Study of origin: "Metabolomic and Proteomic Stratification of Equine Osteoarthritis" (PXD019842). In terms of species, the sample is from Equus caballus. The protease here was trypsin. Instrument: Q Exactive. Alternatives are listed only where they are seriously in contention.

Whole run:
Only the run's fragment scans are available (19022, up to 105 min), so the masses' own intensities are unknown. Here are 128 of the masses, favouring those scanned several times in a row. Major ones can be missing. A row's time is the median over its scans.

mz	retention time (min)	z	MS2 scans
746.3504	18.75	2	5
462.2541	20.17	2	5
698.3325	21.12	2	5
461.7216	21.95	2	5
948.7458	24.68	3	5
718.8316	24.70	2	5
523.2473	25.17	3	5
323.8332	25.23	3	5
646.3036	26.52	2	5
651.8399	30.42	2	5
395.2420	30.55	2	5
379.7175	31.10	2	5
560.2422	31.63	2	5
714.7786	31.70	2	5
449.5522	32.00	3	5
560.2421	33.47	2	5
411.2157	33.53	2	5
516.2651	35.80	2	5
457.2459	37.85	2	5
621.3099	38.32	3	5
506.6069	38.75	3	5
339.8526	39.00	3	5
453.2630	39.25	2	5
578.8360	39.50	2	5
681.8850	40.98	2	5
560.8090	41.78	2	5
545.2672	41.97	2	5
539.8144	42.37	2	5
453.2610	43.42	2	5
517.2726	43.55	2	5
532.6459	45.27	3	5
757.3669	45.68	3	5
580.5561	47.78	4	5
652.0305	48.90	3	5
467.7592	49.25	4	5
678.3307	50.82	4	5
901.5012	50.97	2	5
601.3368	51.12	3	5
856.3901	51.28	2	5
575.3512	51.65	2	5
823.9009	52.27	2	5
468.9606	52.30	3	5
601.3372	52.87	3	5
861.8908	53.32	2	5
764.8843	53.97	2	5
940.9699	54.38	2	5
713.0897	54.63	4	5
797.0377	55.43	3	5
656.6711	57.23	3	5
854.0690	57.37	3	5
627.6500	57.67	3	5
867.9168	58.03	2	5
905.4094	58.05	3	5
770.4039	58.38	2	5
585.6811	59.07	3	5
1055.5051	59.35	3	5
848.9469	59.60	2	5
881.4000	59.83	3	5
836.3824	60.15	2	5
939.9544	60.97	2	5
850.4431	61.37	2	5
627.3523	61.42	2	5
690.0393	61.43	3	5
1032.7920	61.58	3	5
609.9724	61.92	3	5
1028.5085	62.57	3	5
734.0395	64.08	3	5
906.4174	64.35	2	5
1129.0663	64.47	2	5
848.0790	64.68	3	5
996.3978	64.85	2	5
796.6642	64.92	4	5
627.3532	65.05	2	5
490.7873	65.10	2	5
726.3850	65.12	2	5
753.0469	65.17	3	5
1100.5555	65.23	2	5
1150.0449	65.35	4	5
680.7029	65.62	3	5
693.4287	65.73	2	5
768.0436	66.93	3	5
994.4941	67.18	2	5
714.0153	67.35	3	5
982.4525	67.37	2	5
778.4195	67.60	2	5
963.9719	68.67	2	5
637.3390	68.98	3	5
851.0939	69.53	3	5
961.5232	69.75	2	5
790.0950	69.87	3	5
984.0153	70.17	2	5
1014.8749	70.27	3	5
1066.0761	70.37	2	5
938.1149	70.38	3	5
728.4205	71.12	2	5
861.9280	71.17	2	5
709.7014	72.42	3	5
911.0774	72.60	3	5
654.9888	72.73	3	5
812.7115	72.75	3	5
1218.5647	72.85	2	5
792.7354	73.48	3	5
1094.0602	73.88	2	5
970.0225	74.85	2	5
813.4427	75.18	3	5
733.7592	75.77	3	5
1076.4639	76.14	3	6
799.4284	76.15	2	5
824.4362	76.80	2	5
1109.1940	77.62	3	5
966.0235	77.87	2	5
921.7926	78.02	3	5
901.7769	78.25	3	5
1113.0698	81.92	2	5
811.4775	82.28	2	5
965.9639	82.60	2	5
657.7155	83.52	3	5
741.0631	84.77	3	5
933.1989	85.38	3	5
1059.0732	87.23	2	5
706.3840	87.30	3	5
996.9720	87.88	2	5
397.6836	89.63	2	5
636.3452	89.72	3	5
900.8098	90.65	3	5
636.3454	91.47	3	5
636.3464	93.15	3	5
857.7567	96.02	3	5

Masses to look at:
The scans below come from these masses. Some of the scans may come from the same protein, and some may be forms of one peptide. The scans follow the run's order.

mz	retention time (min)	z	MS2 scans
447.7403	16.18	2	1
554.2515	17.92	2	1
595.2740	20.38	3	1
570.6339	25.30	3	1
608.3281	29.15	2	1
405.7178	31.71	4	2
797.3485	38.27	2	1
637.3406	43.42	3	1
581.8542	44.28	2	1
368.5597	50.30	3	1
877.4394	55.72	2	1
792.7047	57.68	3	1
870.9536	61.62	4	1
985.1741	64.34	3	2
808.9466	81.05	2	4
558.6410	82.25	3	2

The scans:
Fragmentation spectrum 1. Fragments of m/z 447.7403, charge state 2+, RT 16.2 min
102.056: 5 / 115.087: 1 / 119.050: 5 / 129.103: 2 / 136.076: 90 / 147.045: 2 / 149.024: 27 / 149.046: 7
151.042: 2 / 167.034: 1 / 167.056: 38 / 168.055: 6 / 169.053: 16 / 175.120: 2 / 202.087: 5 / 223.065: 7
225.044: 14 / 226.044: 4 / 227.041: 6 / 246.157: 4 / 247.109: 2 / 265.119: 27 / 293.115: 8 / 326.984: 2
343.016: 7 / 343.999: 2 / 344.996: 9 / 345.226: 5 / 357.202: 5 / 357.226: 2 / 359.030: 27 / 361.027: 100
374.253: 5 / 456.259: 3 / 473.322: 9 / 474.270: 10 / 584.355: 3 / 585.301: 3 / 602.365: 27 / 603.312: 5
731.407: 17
Fragment assignments: y(1) = 175.120; y(3) = 345.226; y(4) = 474.270; y(5) = 602.365; y(6) = 731.407; b(2) = 293.115; y(4)-H2O = 456.259; y(5)-H2O = 584.355; y(6)-H2O 2+ = 357.202; a(2) = 265.119; immonium E = 102.056; immonium Y = 136.076
Proposed peptide: YEKELGR, 60% / KYEEVAR, 35%
More than one peptide fits the precursor and some of the fragments.

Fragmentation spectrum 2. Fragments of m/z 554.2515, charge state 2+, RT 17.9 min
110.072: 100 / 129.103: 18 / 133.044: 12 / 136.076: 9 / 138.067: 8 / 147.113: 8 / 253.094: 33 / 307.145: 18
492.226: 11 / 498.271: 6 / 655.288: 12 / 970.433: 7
Fragment assignments: y(1) = 147.113; y(2) = 307.145; y(4) = 492.226; y(5) = 655.288; y(8) = 970.433; b(2) = 253.094; y(1)-H2O = 129.103; immonium H = 110.072; immonium C(cam) = 133.044; immonium Y = 136.076
Proposed peptide: HDTVYGQC(+57.02)K, 99%

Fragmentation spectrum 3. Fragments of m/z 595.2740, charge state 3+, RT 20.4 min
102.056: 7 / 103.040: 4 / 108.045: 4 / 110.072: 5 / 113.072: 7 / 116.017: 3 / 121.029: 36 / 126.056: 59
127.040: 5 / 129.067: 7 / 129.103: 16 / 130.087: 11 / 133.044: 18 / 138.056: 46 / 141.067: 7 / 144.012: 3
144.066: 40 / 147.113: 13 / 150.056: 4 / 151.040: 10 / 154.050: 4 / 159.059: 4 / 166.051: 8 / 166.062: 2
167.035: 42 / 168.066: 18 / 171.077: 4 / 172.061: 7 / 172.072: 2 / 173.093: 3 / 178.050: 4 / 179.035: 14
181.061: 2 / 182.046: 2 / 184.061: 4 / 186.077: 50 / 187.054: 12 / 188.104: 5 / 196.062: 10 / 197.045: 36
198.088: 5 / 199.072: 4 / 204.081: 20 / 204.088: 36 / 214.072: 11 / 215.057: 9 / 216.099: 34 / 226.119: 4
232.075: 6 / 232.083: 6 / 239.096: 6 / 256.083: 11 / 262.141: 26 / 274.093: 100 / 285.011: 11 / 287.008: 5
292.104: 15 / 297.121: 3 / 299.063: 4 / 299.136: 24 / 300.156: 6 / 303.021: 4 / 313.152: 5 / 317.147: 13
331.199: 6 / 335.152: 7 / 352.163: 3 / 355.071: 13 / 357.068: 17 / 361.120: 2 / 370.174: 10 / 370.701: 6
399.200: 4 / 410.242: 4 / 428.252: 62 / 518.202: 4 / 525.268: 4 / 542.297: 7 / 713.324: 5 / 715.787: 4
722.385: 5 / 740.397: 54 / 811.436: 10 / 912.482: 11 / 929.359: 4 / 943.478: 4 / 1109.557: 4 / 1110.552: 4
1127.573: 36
Fragment assignments: y(1) = 147.113; y(3) = 331.199; y(4) = 428.252; y(5) = 542.297; y(7) = 740.397; y(7) 2+ = 370.701; y(8) = 811.436; y(9) = 912.482; b(2) = 216.099; b(3) = 317.147; y(1)-H2O = 129.103; y(1)-NH3 = 130.087; y(4)-H2O = 410.242; y(5)-NH3 = 525.268; y(7)-H2O = 722.385; b(2)-H2O = 198.088; b(2)-NH3 = 199.072; b(3)-H2O = 299.136; b(4)-H2O = 370.174; a(2) = 188.104; oxonium HexNAc fragment = 138.056; oxonium HexNAc fragment = 144.066; oxonium HexNAc-2H2O = 168.066; oxonium HexNAc-H2O = 186.077; oxonium HexNAc = 204.088; oxonium NeuAc-H2O = 274.093; oxonium NeuAc = 292.104; Y0 = 1127.573; int. TA = 173.093; int. PTN = 313.152
Proposed peptide: TNTAPTNPPSK + O-linked sugar of composition HexNAc1Hex1NeuAc1 (+656.228 Da) (site open), 90%

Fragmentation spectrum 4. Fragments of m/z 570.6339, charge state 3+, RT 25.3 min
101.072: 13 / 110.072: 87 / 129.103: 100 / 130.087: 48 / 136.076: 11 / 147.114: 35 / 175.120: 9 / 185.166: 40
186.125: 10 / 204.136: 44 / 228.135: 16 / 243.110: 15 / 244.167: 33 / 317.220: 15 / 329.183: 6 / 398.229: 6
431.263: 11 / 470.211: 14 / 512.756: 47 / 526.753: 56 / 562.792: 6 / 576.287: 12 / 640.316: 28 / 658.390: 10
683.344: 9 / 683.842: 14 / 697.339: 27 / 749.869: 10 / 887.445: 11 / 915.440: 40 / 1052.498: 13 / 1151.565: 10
Fragment assignments: y(1) = 147.114; y(2) = 204.136; y(3) = 317.220; y(4) = 431.263; y(6) = 658.390; y(7) 2+ = 398.229; b(7) = 915.440; b(8) = 1052.498; b(8) 2+ = 526.753; b(9) = 1151.565; b(9) 2+ = 576.287; b(10) 2+ = 640.316; b(11) 2+ = 697.339; y(1)-H2O = 129.103; y(1)-NH3 = 130.087; y(2)-H2O = 186.125; a(2) = 185.166; a(7) = 887.445; int. VQ = 228.135; int. QN = 243.110; immonium Q = 101.072; immonium H = 110.072
Proposed peptide: IVQREC(+57.02)EHVQNLGK, 99%

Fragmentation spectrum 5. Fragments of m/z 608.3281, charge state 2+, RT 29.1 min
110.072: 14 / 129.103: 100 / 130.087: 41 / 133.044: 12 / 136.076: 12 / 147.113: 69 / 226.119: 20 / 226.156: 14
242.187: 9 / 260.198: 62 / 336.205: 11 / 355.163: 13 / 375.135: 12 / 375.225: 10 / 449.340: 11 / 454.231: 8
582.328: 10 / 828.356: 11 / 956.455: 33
Fragment assignments: y(1) = 147.113; y(2) = 260.198; y(3) = 375.225; b(2) = 226.156; b(5) = 582.328; b(8) = 956.455; y(1)-H2O = 129.103; y(1)-NH3 = 130.087; y(2)-H2O = 242.187; b(3)-H2O = 336.205; int. PQ = 226.119; int. PQE = 355.163; int. C(+57.02)VD = 375.135; int. PQEV = 454.231; immonium C(cam) = 133.044
Proposed peptide: KPQEVC(+57.02)VDIK, 99%

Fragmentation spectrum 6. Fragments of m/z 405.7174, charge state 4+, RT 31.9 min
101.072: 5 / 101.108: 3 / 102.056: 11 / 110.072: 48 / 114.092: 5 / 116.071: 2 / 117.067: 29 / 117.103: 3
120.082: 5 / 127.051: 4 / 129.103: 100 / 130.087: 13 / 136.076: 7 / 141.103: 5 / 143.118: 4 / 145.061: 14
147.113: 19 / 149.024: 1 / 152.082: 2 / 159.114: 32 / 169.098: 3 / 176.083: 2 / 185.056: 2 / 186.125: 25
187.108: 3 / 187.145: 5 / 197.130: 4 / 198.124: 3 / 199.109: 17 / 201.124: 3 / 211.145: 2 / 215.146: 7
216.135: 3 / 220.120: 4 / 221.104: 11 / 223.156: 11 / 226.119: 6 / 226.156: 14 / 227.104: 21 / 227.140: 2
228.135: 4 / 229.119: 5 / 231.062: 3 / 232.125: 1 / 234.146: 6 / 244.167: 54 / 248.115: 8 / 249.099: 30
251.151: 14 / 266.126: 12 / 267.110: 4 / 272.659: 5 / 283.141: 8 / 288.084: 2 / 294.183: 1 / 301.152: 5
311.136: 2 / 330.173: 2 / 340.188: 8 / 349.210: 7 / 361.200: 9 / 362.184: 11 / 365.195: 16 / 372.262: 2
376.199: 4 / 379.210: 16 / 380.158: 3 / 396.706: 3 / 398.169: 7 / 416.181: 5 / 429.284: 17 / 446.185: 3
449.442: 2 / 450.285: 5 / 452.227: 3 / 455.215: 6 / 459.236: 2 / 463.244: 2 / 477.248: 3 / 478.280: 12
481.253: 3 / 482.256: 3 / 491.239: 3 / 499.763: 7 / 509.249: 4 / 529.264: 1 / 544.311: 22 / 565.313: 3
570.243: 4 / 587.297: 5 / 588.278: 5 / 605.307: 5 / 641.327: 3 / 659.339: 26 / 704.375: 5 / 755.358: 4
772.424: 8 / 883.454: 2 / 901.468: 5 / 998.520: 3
Fragment assignments: y(1) = 147.113; y(2) = 244.167; y(3) = 372.262; y(4) = 429.284; y(4) 2+ = 215.146; y(5) = 544.311; y(5) 2+ = 272.659; y(6) = 659.339; y(6) 2+ = 330.173; y(7) = 772.424; y(8) = 901.468; y(9) = 998.520; y(9) 2+ = 499.763; b(2) = 145.061; b(5) = 509.249; y(1)-H2O = 129.103; y(1)-NH3 = 130.087; y(2)-H2O = 226.156; y(2)-NH3 = 227.140; y(6)-H2O = 641.327; y(8)-H2O = 883.454; b(2)-H2O = 127.051; b(3)-H2O = 226.119; b(5)-H2O = 491.239; b(6)-NH3 = 605.307; a(2) = 117.067; a(3) = 216.135; a(5) = 481.253; int. DDG = 288.084; int. DGK = 301.152; int. LPE = 340.188; int. VQH = 365.195; int. QHL = 379.210; int. DDGK = 416.181; int. SVQH = 452.227; int. PELD = 455.215; int. HLPE = 477.248; int. VQHL = 478.280; int. PELDD = 570.243; immonium Q = 101.072; immonium K = 101.108; immonium E = 102.056; immonium H = 110.072
Proposed peptide: GSVQHLPELDDGKPK, 99%

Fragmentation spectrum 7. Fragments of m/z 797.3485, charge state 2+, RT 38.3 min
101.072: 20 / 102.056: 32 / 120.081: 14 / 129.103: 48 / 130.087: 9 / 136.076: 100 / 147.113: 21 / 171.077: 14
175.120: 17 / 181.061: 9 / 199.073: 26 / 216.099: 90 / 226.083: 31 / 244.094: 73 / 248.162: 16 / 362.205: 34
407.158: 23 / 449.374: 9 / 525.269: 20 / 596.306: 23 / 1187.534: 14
Fragment assignments: y(1) = 147.113; y(2) = 248.162; y(3) = 362.205; y(4) = 525.269; y(5) = 596.306; y(10) = 1187.534; b(2) = 244.094; b(3) = 407.158; y(1)-H2O = 129.103; y(1)-NH3 = 130.087; b(2)-H2O = 226.083; a(2) = 216.099; immonium Q = 101.072; immonium E = 102.056; immonium F = 120.081; immonium Y = 136.076
Proposed peptide: NEYSQDFNAYNTK, 99%

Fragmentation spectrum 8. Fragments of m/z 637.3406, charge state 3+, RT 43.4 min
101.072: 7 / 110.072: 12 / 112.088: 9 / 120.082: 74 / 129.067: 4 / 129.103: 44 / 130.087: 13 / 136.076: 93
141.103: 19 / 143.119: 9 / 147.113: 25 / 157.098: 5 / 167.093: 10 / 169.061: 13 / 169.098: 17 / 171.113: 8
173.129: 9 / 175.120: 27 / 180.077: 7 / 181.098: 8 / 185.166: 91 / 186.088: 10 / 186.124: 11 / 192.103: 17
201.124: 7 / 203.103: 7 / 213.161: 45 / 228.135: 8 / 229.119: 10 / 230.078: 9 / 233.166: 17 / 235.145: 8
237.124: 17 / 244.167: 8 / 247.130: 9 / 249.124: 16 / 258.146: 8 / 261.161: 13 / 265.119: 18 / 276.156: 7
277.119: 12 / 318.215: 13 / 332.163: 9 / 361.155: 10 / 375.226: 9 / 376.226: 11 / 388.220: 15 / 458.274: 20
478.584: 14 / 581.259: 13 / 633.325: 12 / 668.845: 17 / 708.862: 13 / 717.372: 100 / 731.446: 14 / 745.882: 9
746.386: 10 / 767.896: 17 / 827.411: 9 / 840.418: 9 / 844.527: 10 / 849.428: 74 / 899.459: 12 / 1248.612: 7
Fragment assignments: y(1) = 175.120; y(4) = 458.274; y(10) 2+ = 633.325; y(11) 2+ = 668.845; y(12) 2+ = 717.372; y(13) 2+ = 767.896; y(14) 2+ = 849.428; b(2) = 213.161; b(3) = 376.226; y(10)-NH3 = 1248.612; y(12)-NH3 2+ = 708.862; y(14)-H2O 2+ = 840.418; a(2) = 185.166; int. PA-CO = 141.103; int. PA = 169.098; int. YT-CO = 237.124; int. YT = 265.119; int. PAY = 332.163; immonium R-NH3 = 112.088; immonium Y = 136.076
Proposed peptide: IVYTPAYNC(+57.02)TLRPVSR, 90%

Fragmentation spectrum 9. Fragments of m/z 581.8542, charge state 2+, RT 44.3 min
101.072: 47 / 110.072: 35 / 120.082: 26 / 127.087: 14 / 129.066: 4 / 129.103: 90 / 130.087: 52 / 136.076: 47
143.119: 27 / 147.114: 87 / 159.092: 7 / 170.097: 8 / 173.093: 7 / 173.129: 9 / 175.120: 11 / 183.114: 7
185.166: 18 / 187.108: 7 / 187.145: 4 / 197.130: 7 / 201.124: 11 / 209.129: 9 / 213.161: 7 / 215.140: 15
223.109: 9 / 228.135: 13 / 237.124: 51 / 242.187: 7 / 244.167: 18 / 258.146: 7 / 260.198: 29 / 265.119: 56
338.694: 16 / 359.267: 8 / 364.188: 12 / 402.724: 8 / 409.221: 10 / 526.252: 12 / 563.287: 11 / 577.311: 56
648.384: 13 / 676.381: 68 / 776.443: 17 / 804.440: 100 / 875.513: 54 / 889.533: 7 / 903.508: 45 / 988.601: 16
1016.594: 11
Fragment assignments: y(1) = 147.114; y(2) = 260.198; y(3) = 359.267; y(4) 2+ = 244.167; b(4) = 577.311; b(5) = 676.381; b(5) 2+ = 338.694; b(6) = 804.440; b(6) 2+ = 402.724; b(7) = 903.508; b(8) = 1016.594; y(1)-H2O = 129.103; y(1)-NH3 = 130.087; y(2)-H2O = 242.187; a(5) = 648.384; a(6) = 776.443; a(7) = 875.513; a(8) = 988.601; int. SL-CO = 173.129; int. SL-H2O = 183.114; int. LV-CO = 185.166; int. SL = 201.124; int. LV = 213.161; int. VQ = 228.135; int. YSL = 364.188; immonium Q = 101.072; immonium Y = 136.076
Proposed peptide: (+57.02)-RYSLVQVIK, 45% / none of these, 55%

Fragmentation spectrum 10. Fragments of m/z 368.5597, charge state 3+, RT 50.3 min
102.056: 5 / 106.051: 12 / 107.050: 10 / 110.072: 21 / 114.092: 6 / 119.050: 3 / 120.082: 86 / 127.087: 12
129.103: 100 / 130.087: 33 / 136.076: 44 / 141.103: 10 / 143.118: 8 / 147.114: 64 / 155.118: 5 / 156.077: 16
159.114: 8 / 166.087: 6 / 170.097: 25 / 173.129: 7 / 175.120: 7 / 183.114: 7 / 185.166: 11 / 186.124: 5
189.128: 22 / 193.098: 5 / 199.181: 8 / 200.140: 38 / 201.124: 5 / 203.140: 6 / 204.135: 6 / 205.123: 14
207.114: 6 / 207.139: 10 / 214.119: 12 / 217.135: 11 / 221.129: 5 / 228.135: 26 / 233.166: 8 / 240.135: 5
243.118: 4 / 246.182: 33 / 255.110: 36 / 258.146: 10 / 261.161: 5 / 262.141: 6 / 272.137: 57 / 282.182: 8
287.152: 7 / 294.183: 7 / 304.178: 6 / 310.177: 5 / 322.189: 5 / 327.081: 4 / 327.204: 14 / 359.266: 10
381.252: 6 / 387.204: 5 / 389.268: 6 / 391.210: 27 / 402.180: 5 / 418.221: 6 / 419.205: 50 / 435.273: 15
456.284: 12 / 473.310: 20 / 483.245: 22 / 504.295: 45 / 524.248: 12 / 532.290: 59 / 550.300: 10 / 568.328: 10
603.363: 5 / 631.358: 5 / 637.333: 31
Fragment assignments: y(1) = 147.114; y(2) = 246.182; y(3) = 359.266; y(4) = 473.310; b(2) = 272.137; b(3) = 419.205; b(4) = 532.290; b(5) = 631.358; y(1)-H2O = 129.103; y(1)-NH3 = 130.087; y(4)-NH3 = 456.284; b(2)-NH3 = 255.110; b(3)-NH3 = 402.180; a(3) = 391.210; a(4) = 504.295; a(5) = 603.363; int. LVN = 327.204; immonium F = 120.082
Proposed peptide: DRFLVNLVK, 99%

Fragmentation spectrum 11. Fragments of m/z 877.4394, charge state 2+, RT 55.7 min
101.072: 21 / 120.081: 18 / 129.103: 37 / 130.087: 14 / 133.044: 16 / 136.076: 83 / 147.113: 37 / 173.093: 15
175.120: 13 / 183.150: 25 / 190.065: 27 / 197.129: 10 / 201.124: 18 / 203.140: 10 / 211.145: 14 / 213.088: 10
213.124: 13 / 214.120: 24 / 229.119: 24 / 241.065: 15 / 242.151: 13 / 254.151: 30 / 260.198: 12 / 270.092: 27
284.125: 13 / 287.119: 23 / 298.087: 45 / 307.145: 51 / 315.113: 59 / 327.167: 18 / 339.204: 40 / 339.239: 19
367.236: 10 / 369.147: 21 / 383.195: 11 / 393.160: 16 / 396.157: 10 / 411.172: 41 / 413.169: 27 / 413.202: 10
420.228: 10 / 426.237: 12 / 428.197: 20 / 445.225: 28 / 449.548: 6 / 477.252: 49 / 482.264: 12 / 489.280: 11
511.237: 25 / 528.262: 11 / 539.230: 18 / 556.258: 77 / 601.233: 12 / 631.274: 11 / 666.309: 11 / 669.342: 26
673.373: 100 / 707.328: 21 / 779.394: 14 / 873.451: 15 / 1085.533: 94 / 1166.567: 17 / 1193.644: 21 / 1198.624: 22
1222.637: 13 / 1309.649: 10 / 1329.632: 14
Fragment assignments: y(1) = 147.113; y(2) = 307.145; y(3) = 420.228; y(4) = 477.252; y(6) = 673.373; y(8) = 873.451; y(10) = 1085.533; y(11) = 1198.624; b(2) = 315.113; b(3) = 428.197; b(4) = 556.258; b(5) = 669.342; y(1)-H2O = 129.103; y(1)-NH3 = 130.087; y(12)-NH3 = 1309.649; b(4)-NH3 = 539.230; a(1) = 190.065; a(2) = 287.119; a(4) = 528.262; int. PL-CO = 183.150; int. PV = 197.129; int. PL = 211.145; int. PD = 213.088; int. LQ = 242.151; int. PVG = 254.151; int. PDA = 284.125; int. PLQ = 339.204; int. PVGI = 367.236; int. EPVG = 383.195; int. PDAE = 413.169; immonium Q = 101.072; immonium C(cam) = 133.044
Proposed peptide: (+57.02)-C(+57.02)PLQLPDAEPVGIC(+57.02)K, 45% / none of these, 55%

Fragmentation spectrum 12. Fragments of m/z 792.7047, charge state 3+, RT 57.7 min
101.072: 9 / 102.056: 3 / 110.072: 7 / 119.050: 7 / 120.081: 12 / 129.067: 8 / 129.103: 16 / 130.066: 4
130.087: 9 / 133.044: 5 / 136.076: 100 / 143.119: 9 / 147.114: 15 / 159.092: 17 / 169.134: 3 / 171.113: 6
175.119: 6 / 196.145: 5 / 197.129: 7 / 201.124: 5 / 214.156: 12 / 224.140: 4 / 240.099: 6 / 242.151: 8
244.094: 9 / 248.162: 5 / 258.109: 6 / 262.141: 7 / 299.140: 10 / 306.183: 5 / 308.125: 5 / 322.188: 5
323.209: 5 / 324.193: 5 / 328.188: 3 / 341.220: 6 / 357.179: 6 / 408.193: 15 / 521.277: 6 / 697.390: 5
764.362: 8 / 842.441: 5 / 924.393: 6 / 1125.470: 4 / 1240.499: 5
Fragment assignments: y(1) = 147.114; y(2) = 248.162; y(3) = 408.193; y(4) = 521.277; y(6) = 764.362; y(7) = 924.393; y(9) = 1125.470; y(10) = 1240.499; b(2) = 242.151; b(3) = 341.220; b(6) = 697.390; y(1)-H2O = 129.103; y(1)-NH3 = 130.087; b(2)-H2O = 224.140; b(3)-H2O = 323.209; b(3)-NH3 = 324.193; b(7)-H2O = 842.441; a(1) = 101.072; a(2) = 214.156; int. DQ = 244.094; int. VID = 328.188; int. IDQ = 357.179; immonium C(cam) = 133.044; immonium Y = 136.076
Proposed peptide: QIVIDQYYLDNSC(+57.02)DQLC(+57.02)TK, 99%

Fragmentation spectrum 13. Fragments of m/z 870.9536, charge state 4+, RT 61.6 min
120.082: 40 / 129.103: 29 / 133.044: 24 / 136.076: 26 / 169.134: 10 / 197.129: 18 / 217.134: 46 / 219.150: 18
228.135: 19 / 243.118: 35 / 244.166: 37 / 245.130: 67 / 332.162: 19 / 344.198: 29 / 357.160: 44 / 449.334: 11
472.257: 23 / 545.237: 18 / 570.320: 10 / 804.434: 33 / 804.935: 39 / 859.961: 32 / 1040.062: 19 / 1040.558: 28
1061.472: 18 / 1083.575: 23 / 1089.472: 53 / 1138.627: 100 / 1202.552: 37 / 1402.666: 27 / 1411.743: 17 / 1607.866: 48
Fragment assignments: y(2) = 244.166; y(11) = 1138.627; y(13) = 1411.743; y(15) = 1607.866; y(15) 2+ = 804.434; y(19) 2+ = 1040.062; y(20) 2+ = 1083.575; b(10) = 1089.472; b(10) 2+ = 545.237; b(11) = 1202.552; b(13) = 1402.666; y(1)-H2O = 129.103; a(10) = 1061.472; int. PV-CO = 169.134; int. PV = 197.129; int. PF-CO = 217.134; int. VQ = 228.135; int. PF = 245.130; int. SPF = 332.162; int. PFV = 344.198; int. PVC(+57.02) = 357.160; int. PFVQ = 472.257; immonium F = 120.082; immonium C(cam) = 133.044; y(15) 2+ isotope = 804.935; y(19) 2+ isotope = 1040.558
Proposed peptide: LEERADGSC(+57.02)ALLSPFVQPVC(+57.02)LPSSAVRPAEPK, 90%

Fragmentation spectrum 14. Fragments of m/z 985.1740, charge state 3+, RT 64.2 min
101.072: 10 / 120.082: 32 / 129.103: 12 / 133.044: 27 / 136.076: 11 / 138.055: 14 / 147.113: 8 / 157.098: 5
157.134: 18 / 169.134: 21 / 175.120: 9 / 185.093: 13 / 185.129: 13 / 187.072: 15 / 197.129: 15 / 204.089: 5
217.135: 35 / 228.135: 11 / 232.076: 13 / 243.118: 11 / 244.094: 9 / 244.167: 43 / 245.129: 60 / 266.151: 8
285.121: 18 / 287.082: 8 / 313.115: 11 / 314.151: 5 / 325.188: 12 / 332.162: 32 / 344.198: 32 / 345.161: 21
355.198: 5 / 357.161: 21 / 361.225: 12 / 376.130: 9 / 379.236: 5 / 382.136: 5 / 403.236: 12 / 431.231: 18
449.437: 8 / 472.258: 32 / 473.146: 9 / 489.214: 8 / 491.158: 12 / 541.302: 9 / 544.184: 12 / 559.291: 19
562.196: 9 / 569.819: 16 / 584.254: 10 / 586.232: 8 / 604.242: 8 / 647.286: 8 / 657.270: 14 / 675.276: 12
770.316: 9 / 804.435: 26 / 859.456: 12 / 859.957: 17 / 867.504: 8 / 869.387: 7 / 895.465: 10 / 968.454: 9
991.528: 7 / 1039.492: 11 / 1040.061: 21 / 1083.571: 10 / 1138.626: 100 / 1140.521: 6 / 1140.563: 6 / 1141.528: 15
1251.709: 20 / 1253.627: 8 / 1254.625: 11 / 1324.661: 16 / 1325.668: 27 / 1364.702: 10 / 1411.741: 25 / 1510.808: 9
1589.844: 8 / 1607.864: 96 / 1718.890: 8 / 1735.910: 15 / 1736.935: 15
Against scan 13, this peptide measures about 527.29 Da lighter. The peaks in common include scan 13's y(2), y(11), y(13), y(15), y(15) 2+, y(19) 2+ and y(20) 2+. Moved by the same mass: scan 13's b(10) to 562.196 (b(6) here), b(11) to 675.276 (b(7) here).
Fragment assignments: y(1) = 147.113; y(2) = 244.167; y(5) = 541.302; y(8) = 867.504; y(11) = 1138.626; y(11) 2+ = 569.819; y(12) = 1251.709; y(13) = 1411.741; y(14) = 1510.808; y(15) = 1607.864; y(15) 2+ = 804.435; y(16) = 1735.910; y(18) 2+ = 991.528; y(19) 2+ = 1040.061; y(20) 2+ = 1083.571; b(2) = 187.072; b(3) = 244.094; b(5) = 491.158; b(6) = 562.196; b(7) = 675.276; y(1)-H2O = 129.103; y(3)-H2O = 355.198; y(15)-H2O = 1589.844; y(16)-NH3 = 1718.890; y(16)-H2O 2+ = 859.456; y(16)-NH3 2+ = 859.957; b(4)-H2O = 313.115; b(5)-H2O = 473.146; b(6)-H2O = 544.184; b(7)-H2O = 657.270; a(7) = 647.286; int. SP-CO = 157.098; int. AL-CO = 157.134; int. PV-CO = 169.134; int. SP = 185.093; int. AL = 185.129; int. PV = 197.129; int. PF-CO = 217.135; int. VQ = 228.135; int. C(+57.02)A = 232.076; int. PF = 245.129; int. SPF-H2O = 314.151; int. VQP = 325.188; int. SPF = 332.162; int. PFV = 344.198; int. C(+57.02)AL = 345.161; int. PVC(+57.02) = 357.161; int. GSC(+57.02)A = 376.130; int. SPFV = 431.231; int. PFVQ = 472.258; immonium Q = 101.072; immonium F = 120.082; immonium C(cam) = 133.044
Proposed peptide: ADGSC(+57.02)ALLSPFVQPVC(+57.02)LPSSAVRPAEPK, 99%

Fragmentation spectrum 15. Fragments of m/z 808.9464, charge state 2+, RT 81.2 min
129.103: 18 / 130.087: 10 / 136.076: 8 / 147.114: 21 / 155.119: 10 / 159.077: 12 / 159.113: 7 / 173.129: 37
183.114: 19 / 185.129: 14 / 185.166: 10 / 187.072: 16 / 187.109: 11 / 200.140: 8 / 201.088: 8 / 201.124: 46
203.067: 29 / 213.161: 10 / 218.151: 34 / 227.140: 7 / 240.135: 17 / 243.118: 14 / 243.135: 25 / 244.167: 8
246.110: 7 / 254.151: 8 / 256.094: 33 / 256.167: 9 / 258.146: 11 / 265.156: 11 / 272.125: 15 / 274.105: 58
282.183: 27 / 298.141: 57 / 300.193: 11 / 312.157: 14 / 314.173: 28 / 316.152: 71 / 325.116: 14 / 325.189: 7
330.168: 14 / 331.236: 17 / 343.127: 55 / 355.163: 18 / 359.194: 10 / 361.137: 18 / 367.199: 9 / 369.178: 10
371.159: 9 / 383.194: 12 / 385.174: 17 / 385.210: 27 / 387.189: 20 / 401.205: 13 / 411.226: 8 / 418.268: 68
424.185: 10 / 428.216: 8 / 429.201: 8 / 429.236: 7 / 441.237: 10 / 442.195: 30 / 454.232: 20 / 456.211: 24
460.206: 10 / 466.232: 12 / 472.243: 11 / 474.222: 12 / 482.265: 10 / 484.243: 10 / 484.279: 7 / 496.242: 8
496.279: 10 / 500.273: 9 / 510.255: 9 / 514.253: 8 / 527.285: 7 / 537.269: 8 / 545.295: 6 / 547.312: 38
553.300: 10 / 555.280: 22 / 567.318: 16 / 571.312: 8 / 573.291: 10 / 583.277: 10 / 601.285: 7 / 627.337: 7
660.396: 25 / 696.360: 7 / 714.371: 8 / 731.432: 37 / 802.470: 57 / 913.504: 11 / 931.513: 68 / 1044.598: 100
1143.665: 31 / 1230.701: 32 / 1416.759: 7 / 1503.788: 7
Fragment assignments: y(1) = 147.114; y(2) = 218.151; y(3) = 331.236; y(4) = 418.268; y(5) = 547.312; y(6) = 660.396; y(7) = 731.432; y(8) = 802.470; y(9) = 931.513; y(10) = 1044.598; y(11) = 1143.665; y(12) = 1230.701; y(14) = 1416.759; y(15) = 1503.788; b(2) = 201.124; b(3) = 316.152; b(4) = 387.189; b(5) = 474.222; b(6) = 573.291; y(1)-H2O = 129.103; y(1)-NH3 = 130.087; y(2)-H2O = 200.140; y(9)-H2O = 913.504; b(2)-H2O = 183.114; b(3)-H2O = 298.141; b(4)-H2O = 369.178; b(5)-H2O = 456.211; b(6)-H2O = 555.280; a(2) = 173.129; a(4) = 359.194; a(6) = 545.295; int. AS = 159.077; int. SV-CO = 159.113; int. AL = 185.129; int. VL-CO = 185.166; int. DA = 187.072; int. SV = 187.109; int. EA = 201.088; int. SD = 203.067; int. VL = 213.161; int. ASV-H2O = 240.135; int. LE = 243.135; int. SDA-H2O = 256.094; int. AAL = 256.167; int. ASV = 258.146; int. EAA = 272.125; int. SDA = 274.105; int. SVL-H2O = 282.183; int. SVL = 300.193; int. LES-H2O = 312.157; int. LEA = 314.173; int. LES = 330.168; int. SDAS = 361.137; int. LEAA = 385.210; int. ALES = 401.205; int. SVLE = 429.236
Proposed peptide: LSDASVLEAALESLAK, 99%

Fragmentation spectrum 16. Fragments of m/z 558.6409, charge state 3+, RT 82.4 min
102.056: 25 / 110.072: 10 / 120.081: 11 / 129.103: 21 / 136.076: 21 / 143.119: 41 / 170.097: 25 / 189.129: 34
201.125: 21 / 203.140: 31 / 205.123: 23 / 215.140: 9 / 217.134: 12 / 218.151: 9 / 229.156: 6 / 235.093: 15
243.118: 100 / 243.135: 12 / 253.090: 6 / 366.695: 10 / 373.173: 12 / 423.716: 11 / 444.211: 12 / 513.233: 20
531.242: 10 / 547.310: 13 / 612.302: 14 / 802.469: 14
Fragment assignments: y(2) = 218.151; y(5) = 547.310; y(8) = 802.469; b(3) = 373.173; b(4) = 444.211; b(5) = 531.242; y(1)-H2O = 129.103; y(2)-NH3 = 201.125; b(5)-H2O = 513.233; b(6)-H2O = 612.302; a(1) = 143.119; immonium E = 102.056
Proposed peptide: (+57.02)-LSDASVLEAALESLAK, 30% / LSD(+57.02)ASVLEAALESLAK, 10% / none of these, 60%
Positional isomers that this scan does not fully resolve.

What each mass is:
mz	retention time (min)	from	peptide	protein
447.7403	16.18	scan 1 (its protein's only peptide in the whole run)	YEKELGR (uncertain)	IFIT3, if the peptide is right (rests on one peptide)
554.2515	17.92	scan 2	HDTVYGQC(+57.02)K	FETUB
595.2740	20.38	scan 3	TNTAPTNPPSK with O-linked sugar of composition HexNAc1Hex1NeuAc1 (+656.228 Da); the site is not settled	FETUB
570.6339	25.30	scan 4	IVQREC(+57.02)EHVQNLGK	AFM
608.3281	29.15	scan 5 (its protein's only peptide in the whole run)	KPQEVC(+57.02)VDIK	NKL (rests on one peptide)
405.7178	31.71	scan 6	GSVQHLPELDDGKPK	FETUB
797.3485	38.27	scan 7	NEYSQDFNAYNTK	APOB
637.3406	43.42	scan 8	IVYTPAYNC(+57.02)TLRPVSR	FETUB
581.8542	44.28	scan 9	(+57.02)-RYSLVQVIK (only a guess)	FETUB, if the peptide is right
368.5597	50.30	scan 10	DRFLVNLVK	AFM
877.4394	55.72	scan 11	(+57.02)-C(+57.02)PLQLPDAEPVGIC(+57.02)K (only a guess)	FETUB, if the peptide is right
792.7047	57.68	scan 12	QIVIDQYYLDNSC(+57.02)DQLC(+57.02)TK	Complement component C6 (A0A5F5PZ48)
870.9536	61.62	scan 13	LEERADGSC(+57.02)ALLSPFVQPVC(+57.02)LPSSAVRPAEPK	F12
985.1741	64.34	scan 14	ADGSC(+57.02)ALLSPFVQPVC(+57.02)LPSSAVRPAEPK	F12
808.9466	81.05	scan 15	LSDASVLEAALESLAK	FETUB
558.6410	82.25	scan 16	(+57.02)-LSDASVLEAALESLAK (only a guess)	FETUB, if the peptide is right

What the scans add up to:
- Scans 2, 3, 6, 8 and 15: 5 peptides of Fetuin B (FETUB, F6RRV1). These scans cover residues 115-123, 133-148, 164-179, 273-283 and 288-302 of its 371 residues. Scans 9, 11 and 16 may belong here too.
- Scans 4 and 10: 2 peptides of Afamin (AFM, F7B3I5). These scans cover residues 411-424 and 548-556 of its 604 residues.
- Scans 13 and 14: 2 peptides of Coagulation factor XII (F12, F7DGR1). These scans cover residues 465-496 of its 615 residues.